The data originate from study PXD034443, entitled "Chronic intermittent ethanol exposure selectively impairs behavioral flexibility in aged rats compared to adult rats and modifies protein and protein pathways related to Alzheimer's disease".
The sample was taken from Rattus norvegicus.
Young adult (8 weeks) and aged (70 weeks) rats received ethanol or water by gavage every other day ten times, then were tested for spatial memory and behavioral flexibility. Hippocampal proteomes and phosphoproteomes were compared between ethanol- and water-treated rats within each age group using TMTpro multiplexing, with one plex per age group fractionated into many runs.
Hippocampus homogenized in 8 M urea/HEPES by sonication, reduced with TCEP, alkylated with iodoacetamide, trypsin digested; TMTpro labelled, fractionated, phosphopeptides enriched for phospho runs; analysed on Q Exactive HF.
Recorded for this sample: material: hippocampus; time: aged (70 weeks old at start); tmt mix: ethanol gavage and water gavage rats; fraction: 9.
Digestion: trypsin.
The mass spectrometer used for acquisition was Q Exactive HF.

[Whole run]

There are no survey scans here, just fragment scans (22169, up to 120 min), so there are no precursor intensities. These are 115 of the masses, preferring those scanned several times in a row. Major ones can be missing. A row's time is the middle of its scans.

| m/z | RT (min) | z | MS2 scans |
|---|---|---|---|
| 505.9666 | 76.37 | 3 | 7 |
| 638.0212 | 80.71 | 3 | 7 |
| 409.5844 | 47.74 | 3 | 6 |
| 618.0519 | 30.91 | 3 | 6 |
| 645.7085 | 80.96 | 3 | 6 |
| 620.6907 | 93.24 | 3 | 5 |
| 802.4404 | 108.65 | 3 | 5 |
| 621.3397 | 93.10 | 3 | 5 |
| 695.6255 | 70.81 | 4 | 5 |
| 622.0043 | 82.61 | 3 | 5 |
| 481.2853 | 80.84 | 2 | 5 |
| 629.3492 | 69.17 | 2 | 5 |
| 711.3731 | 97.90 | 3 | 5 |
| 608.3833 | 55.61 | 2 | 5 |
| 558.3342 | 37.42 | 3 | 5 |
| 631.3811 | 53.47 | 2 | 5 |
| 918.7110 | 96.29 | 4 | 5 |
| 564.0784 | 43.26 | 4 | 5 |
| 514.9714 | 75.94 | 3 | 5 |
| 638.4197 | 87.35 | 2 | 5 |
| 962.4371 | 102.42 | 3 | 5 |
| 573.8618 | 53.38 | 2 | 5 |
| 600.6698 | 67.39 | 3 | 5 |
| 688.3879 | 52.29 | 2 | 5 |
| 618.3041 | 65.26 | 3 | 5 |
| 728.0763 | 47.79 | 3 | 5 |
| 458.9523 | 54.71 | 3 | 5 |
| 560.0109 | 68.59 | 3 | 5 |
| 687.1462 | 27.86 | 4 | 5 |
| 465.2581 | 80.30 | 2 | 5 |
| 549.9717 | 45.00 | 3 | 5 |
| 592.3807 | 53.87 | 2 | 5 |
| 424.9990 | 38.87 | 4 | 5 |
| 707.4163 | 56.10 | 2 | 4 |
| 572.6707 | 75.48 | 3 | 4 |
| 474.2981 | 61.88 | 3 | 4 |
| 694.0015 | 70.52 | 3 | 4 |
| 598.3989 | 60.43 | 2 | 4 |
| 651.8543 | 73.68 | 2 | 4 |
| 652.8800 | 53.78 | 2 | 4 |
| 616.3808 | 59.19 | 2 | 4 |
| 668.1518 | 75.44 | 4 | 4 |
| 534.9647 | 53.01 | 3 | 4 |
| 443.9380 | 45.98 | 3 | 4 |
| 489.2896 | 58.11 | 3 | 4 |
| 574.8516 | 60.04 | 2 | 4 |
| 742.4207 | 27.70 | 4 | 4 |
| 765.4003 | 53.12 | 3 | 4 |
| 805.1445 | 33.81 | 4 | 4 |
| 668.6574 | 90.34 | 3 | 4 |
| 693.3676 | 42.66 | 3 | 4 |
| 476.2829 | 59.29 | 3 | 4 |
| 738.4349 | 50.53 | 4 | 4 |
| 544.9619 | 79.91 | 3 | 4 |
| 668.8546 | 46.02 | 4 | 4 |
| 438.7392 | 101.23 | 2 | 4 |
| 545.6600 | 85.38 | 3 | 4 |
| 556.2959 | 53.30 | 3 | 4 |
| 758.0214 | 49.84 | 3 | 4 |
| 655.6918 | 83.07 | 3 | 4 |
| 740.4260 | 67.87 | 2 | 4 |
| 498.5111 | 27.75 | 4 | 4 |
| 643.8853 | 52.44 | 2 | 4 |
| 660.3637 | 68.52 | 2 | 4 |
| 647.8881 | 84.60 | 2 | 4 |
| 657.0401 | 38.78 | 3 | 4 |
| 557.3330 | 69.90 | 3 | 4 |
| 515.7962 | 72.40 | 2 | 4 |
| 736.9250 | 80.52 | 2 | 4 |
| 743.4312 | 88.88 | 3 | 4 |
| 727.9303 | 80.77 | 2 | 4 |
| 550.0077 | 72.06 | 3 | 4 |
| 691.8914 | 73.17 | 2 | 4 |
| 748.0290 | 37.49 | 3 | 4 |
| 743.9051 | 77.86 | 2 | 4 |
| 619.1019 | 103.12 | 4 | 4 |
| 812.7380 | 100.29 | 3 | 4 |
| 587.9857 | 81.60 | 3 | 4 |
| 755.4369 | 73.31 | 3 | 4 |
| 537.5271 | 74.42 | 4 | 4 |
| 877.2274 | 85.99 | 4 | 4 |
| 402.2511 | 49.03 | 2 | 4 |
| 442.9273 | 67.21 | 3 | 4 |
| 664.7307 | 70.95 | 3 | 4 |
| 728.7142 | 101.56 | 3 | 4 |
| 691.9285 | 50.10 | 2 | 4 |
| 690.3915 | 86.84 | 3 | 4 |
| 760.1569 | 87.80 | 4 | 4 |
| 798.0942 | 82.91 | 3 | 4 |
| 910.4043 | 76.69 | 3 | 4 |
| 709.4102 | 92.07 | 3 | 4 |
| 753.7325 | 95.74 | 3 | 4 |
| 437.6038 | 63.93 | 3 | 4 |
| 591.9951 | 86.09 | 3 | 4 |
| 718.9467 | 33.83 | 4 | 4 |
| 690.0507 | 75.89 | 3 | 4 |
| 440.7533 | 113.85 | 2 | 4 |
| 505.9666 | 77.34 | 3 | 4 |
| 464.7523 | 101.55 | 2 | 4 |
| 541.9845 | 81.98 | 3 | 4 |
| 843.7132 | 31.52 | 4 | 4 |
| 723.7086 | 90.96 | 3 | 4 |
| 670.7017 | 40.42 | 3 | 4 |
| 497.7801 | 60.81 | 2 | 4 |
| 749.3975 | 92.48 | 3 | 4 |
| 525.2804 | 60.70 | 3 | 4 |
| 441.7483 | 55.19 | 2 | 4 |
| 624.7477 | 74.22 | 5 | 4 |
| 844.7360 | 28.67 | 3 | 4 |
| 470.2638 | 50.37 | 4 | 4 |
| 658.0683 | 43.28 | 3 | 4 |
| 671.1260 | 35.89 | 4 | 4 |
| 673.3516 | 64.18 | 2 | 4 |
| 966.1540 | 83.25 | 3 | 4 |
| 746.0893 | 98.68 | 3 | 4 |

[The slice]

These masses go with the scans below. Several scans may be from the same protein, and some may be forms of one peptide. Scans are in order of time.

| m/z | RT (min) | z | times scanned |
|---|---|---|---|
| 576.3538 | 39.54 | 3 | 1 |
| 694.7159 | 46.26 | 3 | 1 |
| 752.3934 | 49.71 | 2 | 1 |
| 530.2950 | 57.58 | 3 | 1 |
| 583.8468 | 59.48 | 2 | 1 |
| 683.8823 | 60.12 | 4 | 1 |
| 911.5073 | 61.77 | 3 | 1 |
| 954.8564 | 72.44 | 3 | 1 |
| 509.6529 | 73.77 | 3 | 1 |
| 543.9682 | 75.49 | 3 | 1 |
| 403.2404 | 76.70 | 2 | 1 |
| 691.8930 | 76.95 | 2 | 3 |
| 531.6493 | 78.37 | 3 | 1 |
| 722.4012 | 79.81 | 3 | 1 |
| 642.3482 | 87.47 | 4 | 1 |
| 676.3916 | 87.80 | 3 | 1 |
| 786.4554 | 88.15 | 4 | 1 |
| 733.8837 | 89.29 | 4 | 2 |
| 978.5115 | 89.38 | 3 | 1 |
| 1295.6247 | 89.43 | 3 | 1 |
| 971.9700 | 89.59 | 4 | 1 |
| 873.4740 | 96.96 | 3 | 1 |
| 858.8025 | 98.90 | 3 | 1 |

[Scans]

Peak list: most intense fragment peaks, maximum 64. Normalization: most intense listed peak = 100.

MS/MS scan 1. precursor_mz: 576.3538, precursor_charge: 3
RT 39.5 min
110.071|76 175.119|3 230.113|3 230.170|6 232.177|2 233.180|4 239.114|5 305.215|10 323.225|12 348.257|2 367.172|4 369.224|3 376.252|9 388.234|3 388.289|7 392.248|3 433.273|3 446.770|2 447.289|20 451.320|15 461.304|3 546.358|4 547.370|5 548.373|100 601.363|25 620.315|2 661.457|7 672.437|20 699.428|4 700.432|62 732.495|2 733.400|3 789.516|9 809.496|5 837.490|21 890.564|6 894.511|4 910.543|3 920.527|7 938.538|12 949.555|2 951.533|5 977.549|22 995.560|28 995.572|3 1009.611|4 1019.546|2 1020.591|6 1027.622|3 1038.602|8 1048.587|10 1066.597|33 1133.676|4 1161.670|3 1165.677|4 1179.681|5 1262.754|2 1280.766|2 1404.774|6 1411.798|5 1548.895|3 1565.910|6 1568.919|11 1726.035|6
Proposed peptide: (tmtpro)-AAPGVHTGAIPK(tmtpro) (0.99)
Matched peaks:
immonium H 110.07
TGA internal 230.11
HT internal 239.11
intact tag 305.22
a(1) 348.26
HTGA internal 367.17
b(1) 376.25
b(2) 447.29
y(1) 451.32
y(2) 548.37
b(4) 601.36
y(3) 661.46
a(5) 672.44
b(5) 700.43
y(4) 732.50
y(5) 789.52
a(6) 809.50
b(6) 837.49
y(6) 890.56
a(7) 910.54
b(7)-H2O 920.53
b(7) 938.54
b(8)-H2O 977.55
b(8) 995.56
y(7)-H2O 1009.61
y(7) 1027.62
a(9) 1038.60
b(9)-H2O 1048.59
b(9) 1066.60
b(10)-H2O 1161.67
b(10) 1179.68
y(10)-H2O 1262.75
y(10) 1280.77

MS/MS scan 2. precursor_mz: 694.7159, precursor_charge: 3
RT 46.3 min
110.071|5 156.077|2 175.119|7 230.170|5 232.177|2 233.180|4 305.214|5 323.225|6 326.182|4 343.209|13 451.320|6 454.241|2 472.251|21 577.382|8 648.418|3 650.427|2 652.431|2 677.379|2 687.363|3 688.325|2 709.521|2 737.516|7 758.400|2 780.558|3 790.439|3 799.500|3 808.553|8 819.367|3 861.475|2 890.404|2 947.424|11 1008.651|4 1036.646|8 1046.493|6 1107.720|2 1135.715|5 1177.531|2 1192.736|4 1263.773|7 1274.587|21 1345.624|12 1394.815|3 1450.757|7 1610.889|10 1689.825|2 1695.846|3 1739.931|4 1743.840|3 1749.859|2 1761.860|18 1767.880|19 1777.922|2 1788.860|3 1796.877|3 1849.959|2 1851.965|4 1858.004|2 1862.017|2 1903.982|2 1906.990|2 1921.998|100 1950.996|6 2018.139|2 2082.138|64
Proposed peptide: (tmtpro)-K(tmtpro)APMVGAMTDEPAR (0.99)
Matched peaks:
y(1) 175.12
intact tag 305.21
y(3)-NH3 326.18
y(3) 343.21
y(4)-H2O 454.24
y(4) 472.25
y(6) 688.33
a(1) 709.52
b(1) 737.52
a(2) 780.56
b(2) 808.55
y(7) 819.37
y(8) 890.40
y(9) 947.42
a(4) 1008.65
b(4) 1036.65
y(10) 1046.49
a(5) 1107.72
b(5) 1135.72
y(11) 1177.53
b(6) 1192.74
b(7) 1263.77
y(12) 1274.59
y(13) 1345.62
b(8) 1394.82
b(10) 1610.89
b(11) 1739.93
p 2082.14

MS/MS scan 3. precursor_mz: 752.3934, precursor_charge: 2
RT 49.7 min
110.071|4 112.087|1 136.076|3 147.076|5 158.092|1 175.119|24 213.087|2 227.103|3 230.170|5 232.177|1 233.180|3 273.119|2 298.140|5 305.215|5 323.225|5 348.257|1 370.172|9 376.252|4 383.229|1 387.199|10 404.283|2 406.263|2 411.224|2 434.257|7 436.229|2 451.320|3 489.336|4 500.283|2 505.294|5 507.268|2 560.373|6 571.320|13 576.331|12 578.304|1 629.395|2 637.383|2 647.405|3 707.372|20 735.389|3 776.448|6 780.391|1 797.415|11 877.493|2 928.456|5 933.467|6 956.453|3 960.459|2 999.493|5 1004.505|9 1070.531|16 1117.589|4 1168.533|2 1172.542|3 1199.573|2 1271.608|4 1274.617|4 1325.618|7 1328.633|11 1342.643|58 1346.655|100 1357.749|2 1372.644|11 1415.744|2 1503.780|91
Proposed peptide: (tmtpro)-EAAMPEAIPDR (0.99)
Matched peaks:
immonium R-NH3 112.09
y(1)-NH3 158.09
y(1) 175.12
y(2)-NH3 273.12
PEA internal 298.14
intact tag 305.22
y(3)-NH3 370.17
y(3) 387.20
a(1) 406.26
PEAI internal 411.22
b(1) 434.26
y(4) 500.28
b(2) 505.29
y(5) 571.32
b(3) 576.33
b(4) 707.37
y(7)-NH3 780.39
y(7) 797.42
y(8) 928.46
b(6) 933.47
y(9) 999.49
b(7) 1004.51
y(10) 1070.53
b(8) 1117.59
p 1503.78

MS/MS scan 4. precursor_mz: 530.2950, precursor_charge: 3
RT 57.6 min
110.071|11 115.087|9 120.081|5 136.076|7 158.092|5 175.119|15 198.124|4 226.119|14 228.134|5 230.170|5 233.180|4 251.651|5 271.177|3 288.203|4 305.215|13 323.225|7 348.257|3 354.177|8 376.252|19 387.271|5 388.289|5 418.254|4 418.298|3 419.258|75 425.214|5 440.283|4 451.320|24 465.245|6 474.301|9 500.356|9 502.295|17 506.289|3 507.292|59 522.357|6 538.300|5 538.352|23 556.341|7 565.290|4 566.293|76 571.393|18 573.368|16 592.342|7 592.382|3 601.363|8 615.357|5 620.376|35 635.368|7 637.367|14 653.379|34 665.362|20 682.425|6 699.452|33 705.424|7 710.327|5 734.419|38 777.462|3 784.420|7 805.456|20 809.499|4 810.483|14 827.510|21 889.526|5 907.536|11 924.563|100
Proposed peptide: (tmtpro)-AMINAMDSK(tmtpro) (0.99)
Matched peaks:
intact tag 305.22
a(1) 348.26
b(1) 376.25
y(1) 451.32
b(2) 507.29
y(2) 538.35
a(3) 592.38
b(3) 620.38
y(3)-H2O 635.37
y(3) 653.38
b(4) 734.42
a(5) 777.46
y(4) 784.42
b(5) 805.46

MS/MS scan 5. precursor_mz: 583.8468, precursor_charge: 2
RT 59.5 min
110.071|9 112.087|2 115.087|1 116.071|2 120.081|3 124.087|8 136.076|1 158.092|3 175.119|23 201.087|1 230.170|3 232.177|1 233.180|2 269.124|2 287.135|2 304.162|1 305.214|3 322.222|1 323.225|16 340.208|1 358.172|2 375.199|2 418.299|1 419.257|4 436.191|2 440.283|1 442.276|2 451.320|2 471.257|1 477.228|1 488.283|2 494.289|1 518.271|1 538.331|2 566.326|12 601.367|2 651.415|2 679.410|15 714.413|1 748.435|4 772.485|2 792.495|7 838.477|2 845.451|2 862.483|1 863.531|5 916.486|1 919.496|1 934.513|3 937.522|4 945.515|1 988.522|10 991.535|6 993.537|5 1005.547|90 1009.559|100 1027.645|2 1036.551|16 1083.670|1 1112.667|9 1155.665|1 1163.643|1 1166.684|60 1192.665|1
Proposed peptide: (tmtpro)-NFLLAER (0.99)
Matched peaks:
immonium R-NH3 112.09
immonium F 120.08
y(1)-NH3 158.09
y(1) 175.12
y(2)-NH3 287.14
y(2) 304.16
intact tag 305.21
y(3)-NH3 358.17
y(3) 375.20
b(1) 419.26
y(4)-NH3 471.26
y(4) 488.28
a(2) 538.33
b(2) 566.33
y(5) 601.37
a(3) 651.42
b(3) 679.41
y(6) 748.44
b(4) 792.50
b(5) 863.53
p 1166.68

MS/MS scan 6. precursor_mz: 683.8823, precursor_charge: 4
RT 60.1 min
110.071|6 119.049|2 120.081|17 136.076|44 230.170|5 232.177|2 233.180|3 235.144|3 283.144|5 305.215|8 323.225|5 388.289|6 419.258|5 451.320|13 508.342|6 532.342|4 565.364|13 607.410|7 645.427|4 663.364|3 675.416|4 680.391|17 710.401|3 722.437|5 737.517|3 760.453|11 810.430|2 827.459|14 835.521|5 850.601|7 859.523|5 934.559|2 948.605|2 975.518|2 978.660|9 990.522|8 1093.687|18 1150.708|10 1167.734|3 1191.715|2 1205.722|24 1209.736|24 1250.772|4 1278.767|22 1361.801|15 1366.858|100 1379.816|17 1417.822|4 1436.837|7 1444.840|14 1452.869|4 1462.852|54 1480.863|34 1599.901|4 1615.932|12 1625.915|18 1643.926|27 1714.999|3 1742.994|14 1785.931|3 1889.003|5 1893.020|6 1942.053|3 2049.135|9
Proposed peptide: (tmtpro)-K(tmtpro)IQDGQTTYVYFDNK(tmtpro) (0.99)
Matched peaks:
immonium F 120.08
immonium Y 136.08
intact tag 305.22
y(1) 451.32
y(2) 565.36
y(3)-NH3 663.36
y(3) 680.39
b(1) 737.52
y(4)-NH3 810.43
y(4) 827.46
b(2) 850.60
b(3) 978.66
y(5) 990.52
b(4) 1093.69
b(5) 1150.71
a(6) 1250.77
b(6) 1278.77
b(7)-H2O 1361.80
b(7) 1379.82
a(8) 1452.87
b(8)-H2O 1462.85
b(8) 1480.86
a(9) 1615.93
b(9)-H2O 1625.92
b(9) 1643.93
a(10) 1715.00
b(10) 1742.99
Likely interfering peptide: (tmtpro)-NIIDVGK(tmtpro) (2+), giving y(2) 508.34, b(2) 532.34, y(3) 607.41, b(3) 645.43, y(4) 722.44, b(4) 760.45, y(5) 835.52, b(5) 859.52, y(6) 948.61

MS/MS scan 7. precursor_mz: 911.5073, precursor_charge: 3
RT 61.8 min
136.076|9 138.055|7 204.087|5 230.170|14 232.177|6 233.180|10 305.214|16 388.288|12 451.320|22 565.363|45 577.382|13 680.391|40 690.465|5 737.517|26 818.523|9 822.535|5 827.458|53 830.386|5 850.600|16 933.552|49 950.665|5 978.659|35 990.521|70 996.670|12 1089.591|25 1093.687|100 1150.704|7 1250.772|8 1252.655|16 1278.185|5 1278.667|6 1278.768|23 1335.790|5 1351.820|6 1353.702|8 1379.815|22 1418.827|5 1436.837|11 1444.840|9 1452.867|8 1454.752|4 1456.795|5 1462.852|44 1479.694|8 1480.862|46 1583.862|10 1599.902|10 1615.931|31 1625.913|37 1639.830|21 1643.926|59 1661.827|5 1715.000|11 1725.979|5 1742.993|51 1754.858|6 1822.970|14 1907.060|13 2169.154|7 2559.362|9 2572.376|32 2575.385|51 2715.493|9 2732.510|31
Same neutral mass as scan 6, in a different charge state, but 2 min later. The peaks in common include that scan's b(8), b(9), b(10), y(1), y(2), y(3), y(4) and y(5).
Proposed peptide: (tmtpro)-K(tmtpro)IQDGQTTYVYFDNK(tmtpro) (0.99)
Matched peaks:
immonium Y 136.08
intact tag 305.21
y(1) 451.32
y(2) 565.36
y(3) 680.39
b(1) 737.52
y(4) 827.46
b(2) 850.60
a(3) 950.67
b(3) 978.66
y(5) 990.52
y(6) 1089.59
b(4) 1093.69
b(5) 1150.70
a(6) 1250.77
y(7) 1252.66
b(6) 1278.77
a(7) 1351.82
y(8) 1353.70
b(7) 1379.82
a(8) 1452.87
y(9) 1454.75
b(8)-H2O 1462.85
b(8) 1480.86
a(9) 1615.93
b(9)-H2O 1625.91
y(11) 1639.83
b(9) 1643.93
a(10) 1715.00
b(10)-NH3 1725.98
b(10) 1742.99
y(12) 1754.86
p 2732.51

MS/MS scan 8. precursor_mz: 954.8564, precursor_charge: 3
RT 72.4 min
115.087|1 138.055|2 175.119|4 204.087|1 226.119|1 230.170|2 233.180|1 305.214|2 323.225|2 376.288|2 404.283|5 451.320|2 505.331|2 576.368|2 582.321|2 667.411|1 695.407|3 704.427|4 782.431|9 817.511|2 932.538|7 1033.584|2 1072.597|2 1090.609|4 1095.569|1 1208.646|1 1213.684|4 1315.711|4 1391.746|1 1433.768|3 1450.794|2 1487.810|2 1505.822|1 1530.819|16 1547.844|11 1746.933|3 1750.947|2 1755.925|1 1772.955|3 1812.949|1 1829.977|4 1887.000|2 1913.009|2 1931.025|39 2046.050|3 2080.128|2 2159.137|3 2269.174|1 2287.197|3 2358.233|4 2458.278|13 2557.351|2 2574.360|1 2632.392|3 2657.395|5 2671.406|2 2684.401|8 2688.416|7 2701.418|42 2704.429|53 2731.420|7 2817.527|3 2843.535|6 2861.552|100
Proposed peptide: (tmtpro)-VTAQLDTGPQPPGALSSRPPWNLR (0.99)
Matched peaks:
y(1) 175.12
PGA internal 226.12
intact tag 305.21
a(1) 376.29
b(1) 404.28
b(2) 505.33
b(3) 576.37
b(4) 704.43
y(6) 782.43
b(5) 817.51
b(6) 932.54
b(7) 1033.58
b(8)-H2O 1072.60
b(8) 1090.61
y(9)-NH3 1095.57
y(10)-NH3 1208.65
b(10) 1315.71
y(13)-NH3 1433.77
y(13) 1450.79
y(14)-NH3 1530.82
y(14) 1547.84
y(16)-NH3 1755.93
y(16) 1772.96
y(17)-NH3 1812.95
y(17) 1829.98
y(18)-H2O 1913.01
y(18) 1931.03
y(19) 2046.05
y(20) 2159.14
y(21)-H2O 2269.17
y(21) 2287.20
y(22) 2358.23
b(22)-H2O 2557.35
b(23)-NH3 2671.41

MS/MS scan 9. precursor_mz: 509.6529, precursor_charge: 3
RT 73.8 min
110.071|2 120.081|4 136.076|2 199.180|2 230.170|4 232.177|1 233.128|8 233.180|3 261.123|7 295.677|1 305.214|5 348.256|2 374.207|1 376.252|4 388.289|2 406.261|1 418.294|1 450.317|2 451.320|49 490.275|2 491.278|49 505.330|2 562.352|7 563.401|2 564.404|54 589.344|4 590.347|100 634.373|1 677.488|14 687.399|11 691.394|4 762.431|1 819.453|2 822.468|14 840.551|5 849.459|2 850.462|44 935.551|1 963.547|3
Proposed peptide: (tmtpro)-ADVPYILK(tmtpro) (0.99)
Matched peaks:
immonium Y 136.08
PY-CO internal 233.13
PY internal 261.12
intact tag 305.21
a(1) 348.26
PYI internal 374.21
b(1) 376.25
y(1) 451.32
b(2) 491.28
a(3) 562.35
y(2) 564.40
b(3) 590.35
y(3) 677.49
b(4) 687.40
a(5) 822.47
y(4) 840.55
b(5) 850.46
a(6) 935.55
b(6) 963.55

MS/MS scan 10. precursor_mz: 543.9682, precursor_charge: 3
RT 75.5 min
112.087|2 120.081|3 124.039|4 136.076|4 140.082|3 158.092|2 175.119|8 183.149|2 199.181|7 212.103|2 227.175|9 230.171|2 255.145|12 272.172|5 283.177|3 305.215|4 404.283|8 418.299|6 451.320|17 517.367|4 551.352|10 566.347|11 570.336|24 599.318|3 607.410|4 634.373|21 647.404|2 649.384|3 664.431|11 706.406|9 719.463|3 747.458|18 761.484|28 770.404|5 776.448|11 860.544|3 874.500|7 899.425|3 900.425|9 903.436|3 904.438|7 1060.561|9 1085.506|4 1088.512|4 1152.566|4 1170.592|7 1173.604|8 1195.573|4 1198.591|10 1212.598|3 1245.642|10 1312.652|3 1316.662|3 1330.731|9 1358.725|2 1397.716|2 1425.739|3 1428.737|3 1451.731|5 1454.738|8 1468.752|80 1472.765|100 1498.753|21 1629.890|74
Proposed peptide: (tmtpro)-ITQYLDAGGIPR with a sodium ion in place of a proton (+21.982 Da) (unlocalised) (0.40)
Matched peaks:
immonium R-NH3 112.09
immonium Y 136.08
y(1)-NH3 158.09
y(1) 175.12
y(2)-NH3 255.15
y(2) 272.17
intact tag 305.22
b(1) 418.30
y(6) 570.34
b(3) 647.40
b(6) 1060.56
y(11)-NH3 1195.57
y(11) 1212.60
b(9) 1245.64
a(10) 1330.73
b(10) 1358.73
p 1629.89

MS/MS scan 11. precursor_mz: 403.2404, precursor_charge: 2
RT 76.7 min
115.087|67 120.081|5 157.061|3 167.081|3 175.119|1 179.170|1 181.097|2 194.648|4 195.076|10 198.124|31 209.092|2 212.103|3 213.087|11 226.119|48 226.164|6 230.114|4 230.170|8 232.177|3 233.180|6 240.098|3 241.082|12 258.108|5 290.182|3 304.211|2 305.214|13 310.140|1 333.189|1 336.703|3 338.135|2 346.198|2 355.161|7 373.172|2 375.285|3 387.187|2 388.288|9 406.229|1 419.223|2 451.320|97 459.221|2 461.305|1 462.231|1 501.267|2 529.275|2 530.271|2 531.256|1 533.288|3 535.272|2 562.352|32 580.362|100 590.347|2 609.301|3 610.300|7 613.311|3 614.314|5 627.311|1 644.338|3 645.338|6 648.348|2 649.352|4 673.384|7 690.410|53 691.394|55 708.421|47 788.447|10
Proposed peptide: not identified

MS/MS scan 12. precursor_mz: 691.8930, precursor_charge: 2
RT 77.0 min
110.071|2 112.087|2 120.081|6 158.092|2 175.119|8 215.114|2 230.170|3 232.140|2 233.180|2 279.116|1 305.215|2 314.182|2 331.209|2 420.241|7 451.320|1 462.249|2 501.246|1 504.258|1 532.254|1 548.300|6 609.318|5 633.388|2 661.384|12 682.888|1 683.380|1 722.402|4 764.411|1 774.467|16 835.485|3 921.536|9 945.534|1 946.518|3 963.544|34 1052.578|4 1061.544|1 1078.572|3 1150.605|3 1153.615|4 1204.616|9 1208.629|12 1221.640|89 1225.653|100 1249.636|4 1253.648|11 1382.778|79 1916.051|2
Proposed peptide: (tmtpro)-DQIIFMVGR (0.99)
Matched peaks:
immonium R-NH3 112.09
immonium F 120.08
y(1)-NH3 158.09
y(1) 175.12
y(2)-NH3 215.11
y(2) 232.14
intact tag 305.22
y(3)-NH3 314.18
y(3) 331.21
b(1) 420.24
y(4) 462.25
b(2) 548.30
y(5) 609.32
a(3) 633.39
b(3) 661.38
p-H2O²⁺ 682.89
p-NH3²⁺ 683.38
y(6) 722.40
b(4) 774.47
y(7) 835.49
b(5) 921.54
y(8)-NH3 946.52
y(8) 963.54
b(6) 1052.58
p 1382.78

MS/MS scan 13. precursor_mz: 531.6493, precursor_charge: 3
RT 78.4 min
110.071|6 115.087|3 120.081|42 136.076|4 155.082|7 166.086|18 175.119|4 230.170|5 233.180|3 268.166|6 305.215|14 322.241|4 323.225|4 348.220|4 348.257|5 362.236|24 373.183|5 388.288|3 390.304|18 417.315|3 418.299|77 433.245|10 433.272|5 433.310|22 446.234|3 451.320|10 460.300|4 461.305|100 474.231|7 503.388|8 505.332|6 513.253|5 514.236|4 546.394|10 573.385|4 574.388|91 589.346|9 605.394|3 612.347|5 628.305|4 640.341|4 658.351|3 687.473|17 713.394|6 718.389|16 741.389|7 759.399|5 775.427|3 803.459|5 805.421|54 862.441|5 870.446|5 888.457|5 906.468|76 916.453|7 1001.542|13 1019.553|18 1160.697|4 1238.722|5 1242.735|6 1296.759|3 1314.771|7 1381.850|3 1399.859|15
Proposed peptide: (tmtpro)-GVILTSERPGIF (0.99)
Matched peaks:
immonium F 120.08
PG internal 155.08
y(1) 166.09
PGI internal 268.17
intact tag 305.22
b(1) 362.24
SER internal 373.18
y(4) 433.25
a(2) 433.31
b(2) 461.31
TSER internal 474.23
a(3) 546.39
b(3) 574.39
y(5) 589.35
b(4) 687.47
y(6) 718.39
y(7) 805.42
y(8)-H2O 888.46
y(8) 906.47
y(9)-H2O 1001.54
y(9) 1019.55
b(8) 1160.70
b(10)-H2O 1296.76
b(10) 1314.77

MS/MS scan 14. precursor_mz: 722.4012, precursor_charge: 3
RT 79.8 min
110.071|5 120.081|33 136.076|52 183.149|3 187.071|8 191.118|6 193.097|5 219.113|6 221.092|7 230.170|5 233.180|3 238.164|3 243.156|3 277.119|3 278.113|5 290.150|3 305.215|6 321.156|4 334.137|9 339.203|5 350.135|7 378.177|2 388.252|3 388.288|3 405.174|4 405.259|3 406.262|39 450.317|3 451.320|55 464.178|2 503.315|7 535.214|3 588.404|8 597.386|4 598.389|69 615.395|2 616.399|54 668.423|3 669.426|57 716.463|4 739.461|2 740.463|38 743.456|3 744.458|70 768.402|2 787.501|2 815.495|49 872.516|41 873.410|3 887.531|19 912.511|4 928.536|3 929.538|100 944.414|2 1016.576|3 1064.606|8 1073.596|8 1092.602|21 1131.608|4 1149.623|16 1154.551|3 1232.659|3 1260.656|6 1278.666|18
Proposed peptide: (tmtpro)-TPIQAGGYGEFAAFK(tmtpro) (0.99)
Matched peaks:
immonium F 120.08
immonium Y 136.08
GE internal 187.07
FA-CO internal 191.12
GY-CO internal 193.10
FA internal 219.11
GY internal 221.09
EF internal 277.12
GGY internal 278.11
FAA internal 290.15
intact tag 305.22
GEF internal 334.14
PIQ internal 339.20
YGE internal 350.14
GEFA internal 405.17
b(1) 406.26
y(1) 451.32
b(2) 503.32
a(3) 588.40
y(2) 598.39
b(3) 616.40
y(3) 669.43
a(4) 716.46
y(4) 740.46
b(4) 744.46
a(5) 787.50
b(5) 815.50
b(6) 872.52
y(5) 887.53
b(7)-NH3 912.51
b(7) 929.54
y(6) 1016.58
a(8) 1064.61
y(7) 1073.60
b(8) 1092.60
b(9)-H2O 1131.61
b(9) 1149.62
b(10)-H2O 1260.66
b(10) 1278.67

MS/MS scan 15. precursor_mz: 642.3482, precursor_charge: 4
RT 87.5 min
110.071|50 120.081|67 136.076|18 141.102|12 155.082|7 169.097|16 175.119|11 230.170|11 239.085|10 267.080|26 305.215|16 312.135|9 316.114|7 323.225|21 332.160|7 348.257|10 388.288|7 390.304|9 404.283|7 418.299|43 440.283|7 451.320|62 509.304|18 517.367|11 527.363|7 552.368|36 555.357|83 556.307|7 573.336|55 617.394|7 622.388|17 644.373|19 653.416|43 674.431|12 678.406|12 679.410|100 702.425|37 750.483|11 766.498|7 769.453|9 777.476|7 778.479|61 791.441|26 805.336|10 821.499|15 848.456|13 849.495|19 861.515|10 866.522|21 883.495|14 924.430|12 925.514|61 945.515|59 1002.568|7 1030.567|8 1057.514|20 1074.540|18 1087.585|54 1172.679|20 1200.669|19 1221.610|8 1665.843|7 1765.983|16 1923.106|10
Proposed peptide: (tmtpro)-GFLGVM(ox)PAYSAAEDALTTK(tmtpro) (0.99)
Matched peaks:
immonium F 120.08
immonium Y 136.08
intact tag 305.22
AED internal 316.11
PAY internal 332.16
y(1) 451.32
b(2) 509.30
y(2) 552.37
b(3) 622.39
y(3) 653.42
b(4) 679.41
a(5) 750.48
y(4) 766.50
b(5) 778.48
b(6)-CH4SO 861.52
b(6) 925.51
b(14)-CH4SO 1665.84

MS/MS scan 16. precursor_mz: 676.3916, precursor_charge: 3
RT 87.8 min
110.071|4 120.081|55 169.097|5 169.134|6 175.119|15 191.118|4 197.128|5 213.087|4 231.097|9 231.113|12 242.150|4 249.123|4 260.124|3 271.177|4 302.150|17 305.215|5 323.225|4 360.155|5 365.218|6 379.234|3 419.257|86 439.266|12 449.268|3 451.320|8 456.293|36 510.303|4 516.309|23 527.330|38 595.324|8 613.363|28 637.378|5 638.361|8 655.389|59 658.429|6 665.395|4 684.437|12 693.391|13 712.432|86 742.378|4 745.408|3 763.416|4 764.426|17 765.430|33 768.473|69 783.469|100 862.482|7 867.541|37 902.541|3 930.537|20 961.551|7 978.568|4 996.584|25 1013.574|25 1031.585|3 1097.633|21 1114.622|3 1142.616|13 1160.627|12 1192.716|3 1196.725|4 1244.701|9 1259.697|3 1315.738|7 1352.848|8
Proposed peptide: (tmtpro)-NPPVAFTEVLQAPAIR (0.99)
Matched peaks:
immonium F 120.08
AP internal 169.10
PV-CO internal 169.13
y(1) 175.12
PV internal 197.13
TE-H2O internal 213.09
TE internal 231.10
FT-H2O internal 231.11
LQ internal 242.15
FT internal 249.12
y(2)-NH3 271.18
intact tag 305.22
PPVA internal 365.22
b(1) 419.26
y(4)-NH3 439.27
y(4) 456.29
y(5)-NH3 510.30
b(2) 516.31
y(5) 527.33
b(3) 613.36
y(6)-NH3 638.36
y(6) 655.39
a(4) 684.44
b(4) 712.43
y(7) 768.47
b(5) 783.47
y(8) 867.54
a(6) 902.54
b(6) 930.54
y(9)-H2O 978.57
y(9) 996.58
b(7)-H2O 1013.57
b(7) 1031.59
y(10) 1097.63
b(8)-H2O 1142.62
b(8) 1160.63
y(11) 1244.70
b(9) 1259.70
y(12) 1315.74

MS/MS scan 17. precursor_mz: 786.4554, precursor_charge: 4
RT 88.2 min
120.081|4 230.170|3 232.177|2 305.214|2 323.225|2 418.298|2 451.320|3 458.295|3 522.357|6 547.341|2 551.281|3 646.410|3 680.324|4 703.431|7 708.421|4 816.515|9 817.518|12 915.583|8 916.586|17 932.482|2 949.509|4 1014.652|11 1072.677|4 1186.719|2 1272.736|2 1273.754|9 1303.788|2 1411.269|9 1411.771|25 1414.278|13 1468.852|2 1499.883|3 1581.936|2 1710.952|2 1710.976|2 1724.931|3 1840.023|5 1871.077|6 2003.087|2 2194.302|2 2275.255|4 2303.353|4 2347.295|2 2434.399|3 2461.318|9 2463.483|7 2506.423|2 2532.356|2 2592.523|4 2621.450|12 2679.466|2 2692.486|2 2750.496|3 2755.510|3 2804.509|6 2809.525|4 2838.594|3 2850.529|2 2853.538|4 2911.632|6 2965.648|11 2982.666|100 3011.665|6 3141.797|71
Proposed peptide: (tmtpro)-MDELRPLIPVLEEYK(tmtpro)ADAK(tmtpro) (0.99)
Matched peaks:
intact tag 305.21
y(1) 451.32
y(2) 522.36
b(2) 551.28
b(3) 680.32
y(4) 708.42
b(5)-NH3 932.48
b(5) 949.51
b(8) 1272.74
y(6) 1303.79
b(10) 1468.85
b(11) 1581.94
b(12) 1710.98
b(13) 1840.02
y(11) 1871.08
b(14) 2003.09
y(14) 2194.30
y(16) 2463.48
b(16) 2506.42
y(17) 2592.52
b(17) 2621.45
b(18) 2692.49

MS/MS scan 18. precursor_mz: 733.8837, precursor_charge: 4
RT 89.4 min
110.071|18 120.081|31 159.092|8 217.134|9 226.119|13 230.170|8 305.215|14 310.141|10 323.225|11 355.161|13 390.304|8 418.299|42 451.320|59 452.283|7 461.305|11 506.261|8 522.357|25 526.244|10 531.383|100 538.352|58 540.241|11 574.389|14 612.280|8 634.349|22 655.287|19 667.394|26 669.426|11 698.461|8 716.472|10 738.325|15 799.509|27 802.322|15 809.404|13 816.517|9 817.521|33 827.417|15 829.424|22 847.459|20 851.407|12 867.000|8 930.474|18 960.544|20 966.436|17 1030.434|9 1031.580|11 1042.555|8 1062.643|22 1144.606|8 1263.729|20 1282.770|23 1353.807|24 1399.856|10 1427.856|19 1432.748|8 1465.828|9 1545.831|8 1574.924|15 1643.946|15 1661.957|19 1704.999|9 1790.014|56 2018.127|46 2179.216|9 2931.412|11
Proposed peptide: (tmtpro)-GVILTSERPGIFSAGLDLM(ox)EMYGR (0.99)
Matched peaks:
immonium F 120.08
intact tag 305.22
b(2) 461.31
y(4) 526.24
b(3) 574.39
y(5) 655.29
y(6)-CH4SO 738.33
y(6) 802.32
y(7)-CH4SO 851.41
b(14)²⁺ 867.00
y(8)-CH4SO 966.44
y(8) 1030.43
a(11) 1399.86
b(11) 1427.86
b(12) 1574.92
b(13)-H2O 1643.95
b(13) 1661.96
b(15) 1790.01
b(17) 2018.13

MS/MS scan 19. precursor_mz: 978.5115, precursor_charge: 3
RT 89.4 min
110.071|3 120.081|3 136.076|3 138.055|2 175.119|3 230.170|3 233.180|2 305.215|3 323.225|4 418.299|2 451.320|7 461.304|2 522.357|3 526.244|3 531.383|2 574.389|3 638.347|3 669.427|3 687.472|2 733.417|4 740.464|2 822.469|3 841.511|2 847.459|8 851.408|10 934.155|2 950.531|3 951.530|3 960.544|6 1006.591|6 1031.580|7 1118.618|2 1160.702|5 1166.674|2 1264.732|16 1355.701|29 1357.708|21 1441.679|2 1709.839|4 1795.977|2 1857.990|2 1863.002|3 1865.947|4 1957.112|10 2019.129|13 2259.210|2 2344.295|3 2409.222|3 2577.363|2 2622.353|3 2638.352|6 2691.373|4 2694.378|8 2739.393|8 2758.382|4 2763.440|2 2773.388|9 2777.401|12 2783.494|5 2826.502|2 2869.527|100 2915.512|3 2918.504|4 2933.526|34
Proposed peptide: (tmtpro)-GVILTSERP(ox)GIFSAGLDLMEMYGR isolated at M+1 (0.40); or (tmtpro)-GVILTSERPGIFSAGLDLM(ox)EMYGR isolated at M+1 (0.30)
The peaks do not settle the modification site.
Matched peaks (best match):
immonium F 120.08
immonium Y 136.08
y(1) 175.12
intact tag 305.22
b(2) 461.30
y(4) 526.24
b(3) 574.39
b(4) 687.47
b(16)-NH3²⁺ 951.53
b(8) 1160.70

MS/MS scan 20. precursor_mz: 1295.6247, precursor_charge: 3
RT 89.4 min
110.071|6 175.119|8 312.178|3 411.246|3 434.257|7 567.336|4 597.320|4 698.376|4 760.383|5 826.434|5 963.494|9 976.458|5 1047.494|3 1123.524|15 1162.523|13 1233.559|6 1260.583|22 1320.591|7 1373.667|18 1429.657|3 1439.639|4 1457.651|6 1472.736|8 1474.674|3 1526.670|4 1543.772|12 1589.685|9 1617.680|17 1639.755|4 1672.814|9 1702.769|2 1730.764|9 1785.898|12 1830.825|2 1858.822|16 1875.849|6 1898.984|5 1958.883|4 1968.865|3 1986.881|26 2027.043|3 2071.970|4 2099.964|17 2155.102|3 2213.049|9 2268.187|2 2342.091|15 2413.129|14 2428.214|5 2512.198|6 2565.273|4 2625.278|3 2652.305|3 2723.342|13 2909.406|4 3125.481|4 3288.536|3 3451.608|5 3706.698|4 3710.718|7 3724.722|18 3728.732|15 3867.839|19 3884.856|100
Proposed peptide: (tmtpro)-EYYSEADASHC(cam)IQQILEAVLHC(cam)HQMGVVHR (0.99)
Matched peaks:
immonium H 110.07
y(1) 175.12
y(2) 312.18
y(3) 411.25
b(1) 434.26
y(5) 567.34
b(2) 597.32
y(6) 698.38
b(3) 760.38
y(7) 826.43
y(8) 963.49
b(5) 976.46
b(6) 1047.49
y(9) 1123.52
b(7) 1162.52
b(8) 1233.56
y(10) 1260.58
b(9) 1320.59
y(11) 1373.67
a(10) 1429.66
b(10)-H2O 1439.64
b(10) 1457.65
y(12) 1472.74
y(13) 1543.77
a(11) 1589.69
b(11) 1617.68
y(14) 1672.81
a(12) 1702.77
b(12) 1730.76
y(15) 1785.90
a(13) 1830.83
b(13) 1858.82
y(16) 1898.98
a(14) 1958.88
b(14)-H2O 1968.87
b(14) 1986.88
y(17) 2027.04
a(15) 2071.97
b(15) 2099.96
y(18) 2155.10
b(16) 2213.05
y(19) 2268.19
b(17) 2342.09
b(18) 2413.13
y(20) 2428.21
b(19) 2512.20
y(21) 2565.27
b(20) 2625.28
y(22) 2652.31
y(23) 2723.34
y(25) 2909.41
y(27) 3125.48
y(28) 3288.54
y(29) 3451.61
b(29) 3710.72
p 3884.86

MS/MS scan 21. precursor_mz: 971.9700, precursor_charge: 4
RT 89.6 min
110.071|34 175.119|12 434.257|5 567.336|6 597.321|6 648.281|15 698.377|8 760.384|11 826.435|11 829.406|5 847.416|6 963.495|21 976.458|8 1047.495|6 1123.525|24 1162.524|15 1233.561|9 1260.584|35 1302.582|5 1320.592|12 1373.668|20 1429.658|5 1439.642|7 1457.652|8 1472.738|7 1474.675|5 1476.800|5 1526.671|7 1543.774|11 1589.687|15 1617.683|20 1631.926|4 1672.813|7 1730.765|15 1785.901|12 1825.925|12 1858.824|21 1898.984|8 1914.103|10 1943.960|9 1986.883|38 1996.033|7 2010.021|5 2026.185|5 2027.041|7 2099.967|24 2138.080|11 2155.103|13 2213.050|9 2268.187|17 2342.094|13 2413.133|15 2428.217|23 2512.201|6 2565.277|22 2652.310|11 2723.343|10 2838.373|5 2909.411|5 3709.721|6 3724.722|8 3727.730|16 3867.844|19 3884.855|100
The same neutral mass as scan 20, at another charge and at about the same time. The peaks in common include scan 20's y(17), y(18), y(19), y(20), y(21), y(22), y(23) and y(25).
Proposed peptide: (tmtpro)-EYYSEADASHC(cam)IQQILEAVLHC(cam)HQMGVVHR (0.99)
Matched peaks:
immonium H 110.07
y(1) 175.12
b(1) 434.26
y(5) 567.34
b(2) 597.32
y(6) 698.38
b(3) 760.38
y(7) 826.44
b(4)-H2O 829.41
b(4) 847.42
y(8) 963.50
b(5) 976.46
b(6) 1047.50
y(9) 1123.53
b(7) 1162.52
b(8) 1233.56
y(10) 1260.58
b(9)-H2O 1302.58
b(9) 1320.59
y(11) 1373.67
a(10) 1429.66
b(10)-H2O 1439.64
b(10) 1457.65
y(12) 1472.74
y(13) 1543.77
a(11) 1589.69
b(11) 1617.68
y(14) 1672.81
b(12) 1730.77
y(15) 1785.90
b(13) 1858.82
y(16) 1898.98
b(14) 1986.88
y(17)-NH3 2010.02
y(17) 2027.04
b(15) 2099.97
y(18)-NH3 2138.08
y(18) 2155.10
b(16) 2213.05
y(19) 2268.19
b(17) 2342.09
b(18) 2413.13
y(20) 2428.22
b(19) 2512.20
y(21) 2565.28
y(22) 2652.31
y(23) 2723.34
y(24) 2838.37
y(25) 2909.41
p 3884.86

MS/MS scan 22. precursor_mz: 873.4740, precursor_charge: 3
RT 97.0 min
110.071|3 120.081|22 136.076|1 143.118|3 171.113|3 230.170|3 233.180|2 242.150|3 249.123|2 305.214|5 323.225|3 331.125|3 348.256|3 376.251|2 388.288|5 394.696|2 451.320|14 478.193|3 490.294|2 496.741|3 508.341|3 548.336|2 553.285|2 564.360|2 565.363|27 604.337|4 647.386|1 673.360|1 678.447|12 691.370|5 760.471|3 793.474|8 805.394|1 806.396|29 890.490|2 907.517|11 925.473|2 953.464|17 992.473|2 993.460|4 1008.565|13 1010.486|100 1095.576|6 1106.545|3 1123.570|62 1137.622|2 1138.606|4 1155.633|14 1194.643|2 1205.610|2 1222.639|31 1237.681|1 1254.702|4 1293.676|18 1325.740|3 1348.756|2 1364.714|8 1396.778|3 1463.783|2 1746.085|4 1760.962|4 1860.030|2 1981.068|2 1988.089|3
Proposed peptide: (tmtpro)-ANNSDFGLVAAVFTNDINK(tmtpro) (0.99)
Matched peaks:
immonium F 120.08
GL-CO internal 143.12
GL internal 171.11
VAA internal 242.15
FT internal 249.12
intact tag 305.21
TND internal 331.13
a(1) 348.26
b(1) 376.25
y(1) 451.32
FTND internal 478.19
b(2) 490.29
y(2)-NH3 548.34
y(2) 565.36
b(3) 604.34
b(4)-H2O 673.36
y(3) 678.45
b(4) 691.37
y(4) 793.47
b(5) 806.40
y(5)-NH3 890.49
y(5) 907.52
a(6) 925.47
b(6) 953.46
b(7)-H2O 992.47
b(7)-NH3 993.46
y(6) 1008.57
b(7) 1010.49
a(8) 1095.58
b(8)-NH3 1106.55
b(8) 1123.57
y(7)-H2O 1137.62
y(7)-NH3 1138.61
y(7) 1155.63
a(9) 1194.64
b(9)-NH3 1205.61
b(9) 1222.64
y(8)-NH3 1237.68
y(8) 1254.70
b(10) 1293.68
y(9) 1325.74
b(11) 1364.71
y(10) 1396.78
b(12) 1463.78

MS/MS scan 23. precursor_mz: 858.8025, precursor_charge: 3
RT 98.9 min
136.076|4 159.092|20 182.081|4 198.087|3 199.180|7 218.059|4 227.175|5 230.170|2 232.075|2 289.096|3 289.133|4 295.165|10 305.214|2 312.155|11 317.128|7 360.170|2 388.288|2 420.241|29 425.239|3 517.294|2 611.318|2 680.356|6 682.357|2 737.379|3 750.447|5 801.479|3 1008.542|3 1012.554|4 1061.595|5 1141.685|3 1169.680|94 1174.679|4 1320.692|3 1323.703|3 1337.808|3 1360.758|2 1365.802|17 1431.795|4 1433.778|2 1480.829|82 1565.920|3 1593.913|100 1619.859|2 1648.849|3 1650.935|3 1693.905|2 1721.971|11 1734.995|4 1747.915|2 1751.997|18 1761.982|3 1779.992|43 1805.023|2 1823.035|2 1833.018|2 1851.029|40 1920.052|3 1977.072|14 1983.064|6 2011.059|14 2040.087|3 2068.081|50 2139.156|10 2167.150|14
Proposed peptide: (tmtpro)-DPYGK(tmtpro)PVDLWAC(cam)GVILY (0.65); or (tmtpro)-DPYGK(tmtpro)PVDIWAC(cam)GVILY (0.30)
The sequence fits with Ile and with Leu.
Matched peaks (best match):
immonium Y 136.08
immonium W 159.09
y(1) 182.08
IL-CO internal 199.18
C(cam)G internal 218.06
IL internal 227.18
AC(cam) internal 232.08
AC(cam)G internal 289.10
y(2) 295.17
intact tag 305.21
PVD internal 312.16
C(cam)GV internal 317.13
b(1) 420.24
PVDL internal 425.24
b(2) 517.29
PVDLW internal 611.32
b(3) 680.36
PVDLWA internal 682.36
b(4) 737.38
PYGK(tmtpro) internal 750.45
a(5) 1141.69
b(5) 1169.68
a(7) 1337.81
b(7) 1365.80
b(8) 1480.83
a(9) 1565.92
b(9) 1593.91
a(10) 1752.00
b(10)-H2O 1761.98
b(10) 1779.99
a(11) 1823.04
b(11)-H2O 1833.02
b(11) 1851.03
a(12) 1983.06
b(12) 2011.06
y(15)-H2O 2040.09
b(13) 2068.08
a(14) 2139.16
b(14) 2167.15

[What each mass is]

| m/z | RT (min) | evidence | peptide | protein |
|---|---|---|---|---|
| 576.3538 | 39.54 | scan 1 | (tmtpro)-AAPGVHTGAIPK(tmtpro) | Armcx2 |
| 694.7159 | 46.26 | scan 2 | (tmtpro)-K(tmtpro)APMVGAMTDEPAR | Ppp1r3f |
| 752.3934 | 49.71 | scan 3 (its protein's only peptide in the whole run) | (tmtpro)-EAAMPEAIPDR | Epb41l2 (rests on one peptide) |
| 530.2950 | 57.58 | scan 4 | (tmtpro)-AMINAMDSK(tmtpro) | Cit |
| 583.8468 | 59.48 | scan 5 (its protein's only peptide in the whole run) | (tmtpro)-NFLLAER | Rptor (rests on one peptide) |
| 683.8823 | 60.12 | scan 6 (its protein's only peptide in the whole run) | (tmtpro)-K(tmtpro)IQDGQTTYVYFDNK(tmtpro) | Jam3 (rests on one peptide) |
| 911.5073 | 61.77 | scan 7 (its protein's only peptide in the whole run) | (tmtpro)-K(tmtpro)IQDGQTTYVYFDNK(tmtpro) | Jam3 (rests on one peptide) |
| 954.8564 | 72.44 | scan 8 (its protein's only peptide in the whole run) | (tmtpro)-VTAQLDTGPQPPGALSSRPPWNLR | Rps6kc1 (rests on one peptide) |
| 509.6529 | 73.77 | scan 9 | (tmtpro)-ADVPYILK(tmtpro) | Cit |
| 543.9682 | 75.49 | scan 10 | (tmtpro)-ITQYLDAGGIPR and a sodium ion in place of a proton (+21.982 Da), position not fixed by the fragments (only a guess) | Camk2a, if the peptide is right |
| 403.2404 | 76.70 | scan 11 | unassigned | - |
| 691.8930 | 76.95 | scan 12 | (tmtpro)-DQIIFMVGR | Braf (or a close relative) |
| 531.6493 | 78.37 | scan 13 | (tmtpro)-GVILTSERPGIF | Eci1 |
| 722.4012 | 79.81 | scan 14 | (tmtpro)-TPIQAGGYGEFAAFK(tmtpro) | Braf |
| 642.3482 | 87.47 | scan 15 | (tmtpro)-GFLGVM(ox)PAYSAAEDALTTK(tmtpro) | Crym |
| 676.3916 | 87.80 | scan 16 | (tmtpro)-NPPVAFTEVLQAPAIR | Ppp1r3f |
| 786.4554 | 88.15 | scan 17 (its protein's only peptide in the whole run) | (tmtpro)-MDELRPLIPVLEEYK(tmtpro)ADAK(tmtpro) | Olfm1 (rests on one peptide) |
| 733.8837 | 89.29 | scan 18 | (tmtpro)-GVILTSERPGIFSAGLDLM(ox)EMYGR | Eci1 |
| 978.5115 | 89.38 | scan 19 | (tmtpro)-GVILTSERP(ox)GIFSAGLDLMEMYGR isolated at M+1 (only a guess) | Eci1, if the peptide is right |
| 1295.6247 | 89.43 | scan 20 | (tmtpro)-EYYSEADASHC(cam)IQQILEAVLHC(cam)HQMGVVHR | Camk2a (or a close relative) |
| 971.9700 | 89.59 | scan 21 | (tmtpro)-EYYSEADASHC(cam)IQQILEAVLHC(cam)HQMGVVHR | Camk2a (or a close relative) |
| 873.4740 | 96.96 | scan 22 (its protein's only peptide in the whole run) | (tmtpro)-ANNSDFGLVAAVFTNDINK(tmtpro) | Aldh1a2 (rests on one peptide) |
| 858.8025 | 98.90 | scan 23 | (tmtpro)-DPYGK(tmtpro)PVDLWAC(cam)GVILY (I or L uncertain) | Camk2a (or a close relative) |

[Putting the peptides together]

- Scans 2 and 16: 2 peptides of Protein phosphatase 1, regulatory subunit 3F (Ppp1r3f, A0A8I6AHW4). These scans cover residues 398-413 and 461-474 of its 801 residues.
- Scans 4 and 9: 2 peptides of Citron rho-interacting kinase (Cit, E9PSL7). These scans cover residues 806-814 and 1545-1552 of its 2055 residues.
- Scans 12 and 14: 2 peptides of non-specific serine/threonine protein kinase (Braf, A0ABK0LDY4). These scans cover residues 733-741 and 823-837 of its 837 residues. 1 of the peptides could also come from a close relative.
- Scans 13 and 18: 2 peptides of Enoyl-CoA delta isomerase 1, mitochondrial (Eci1, P23965). These scans cover residues 80-103 of its 289 residues. Scan 19 may belong here too.
- Scans 20, 21 and 23: 2 peptides of Calcium/calmodulin-dependent protein kinase type II subunit alpha (Camk2a, P11275). These scans cover residues 105-134 and 188-204 of its 478 residues. Each could also come from a close relative. Scan 10 may belong here too.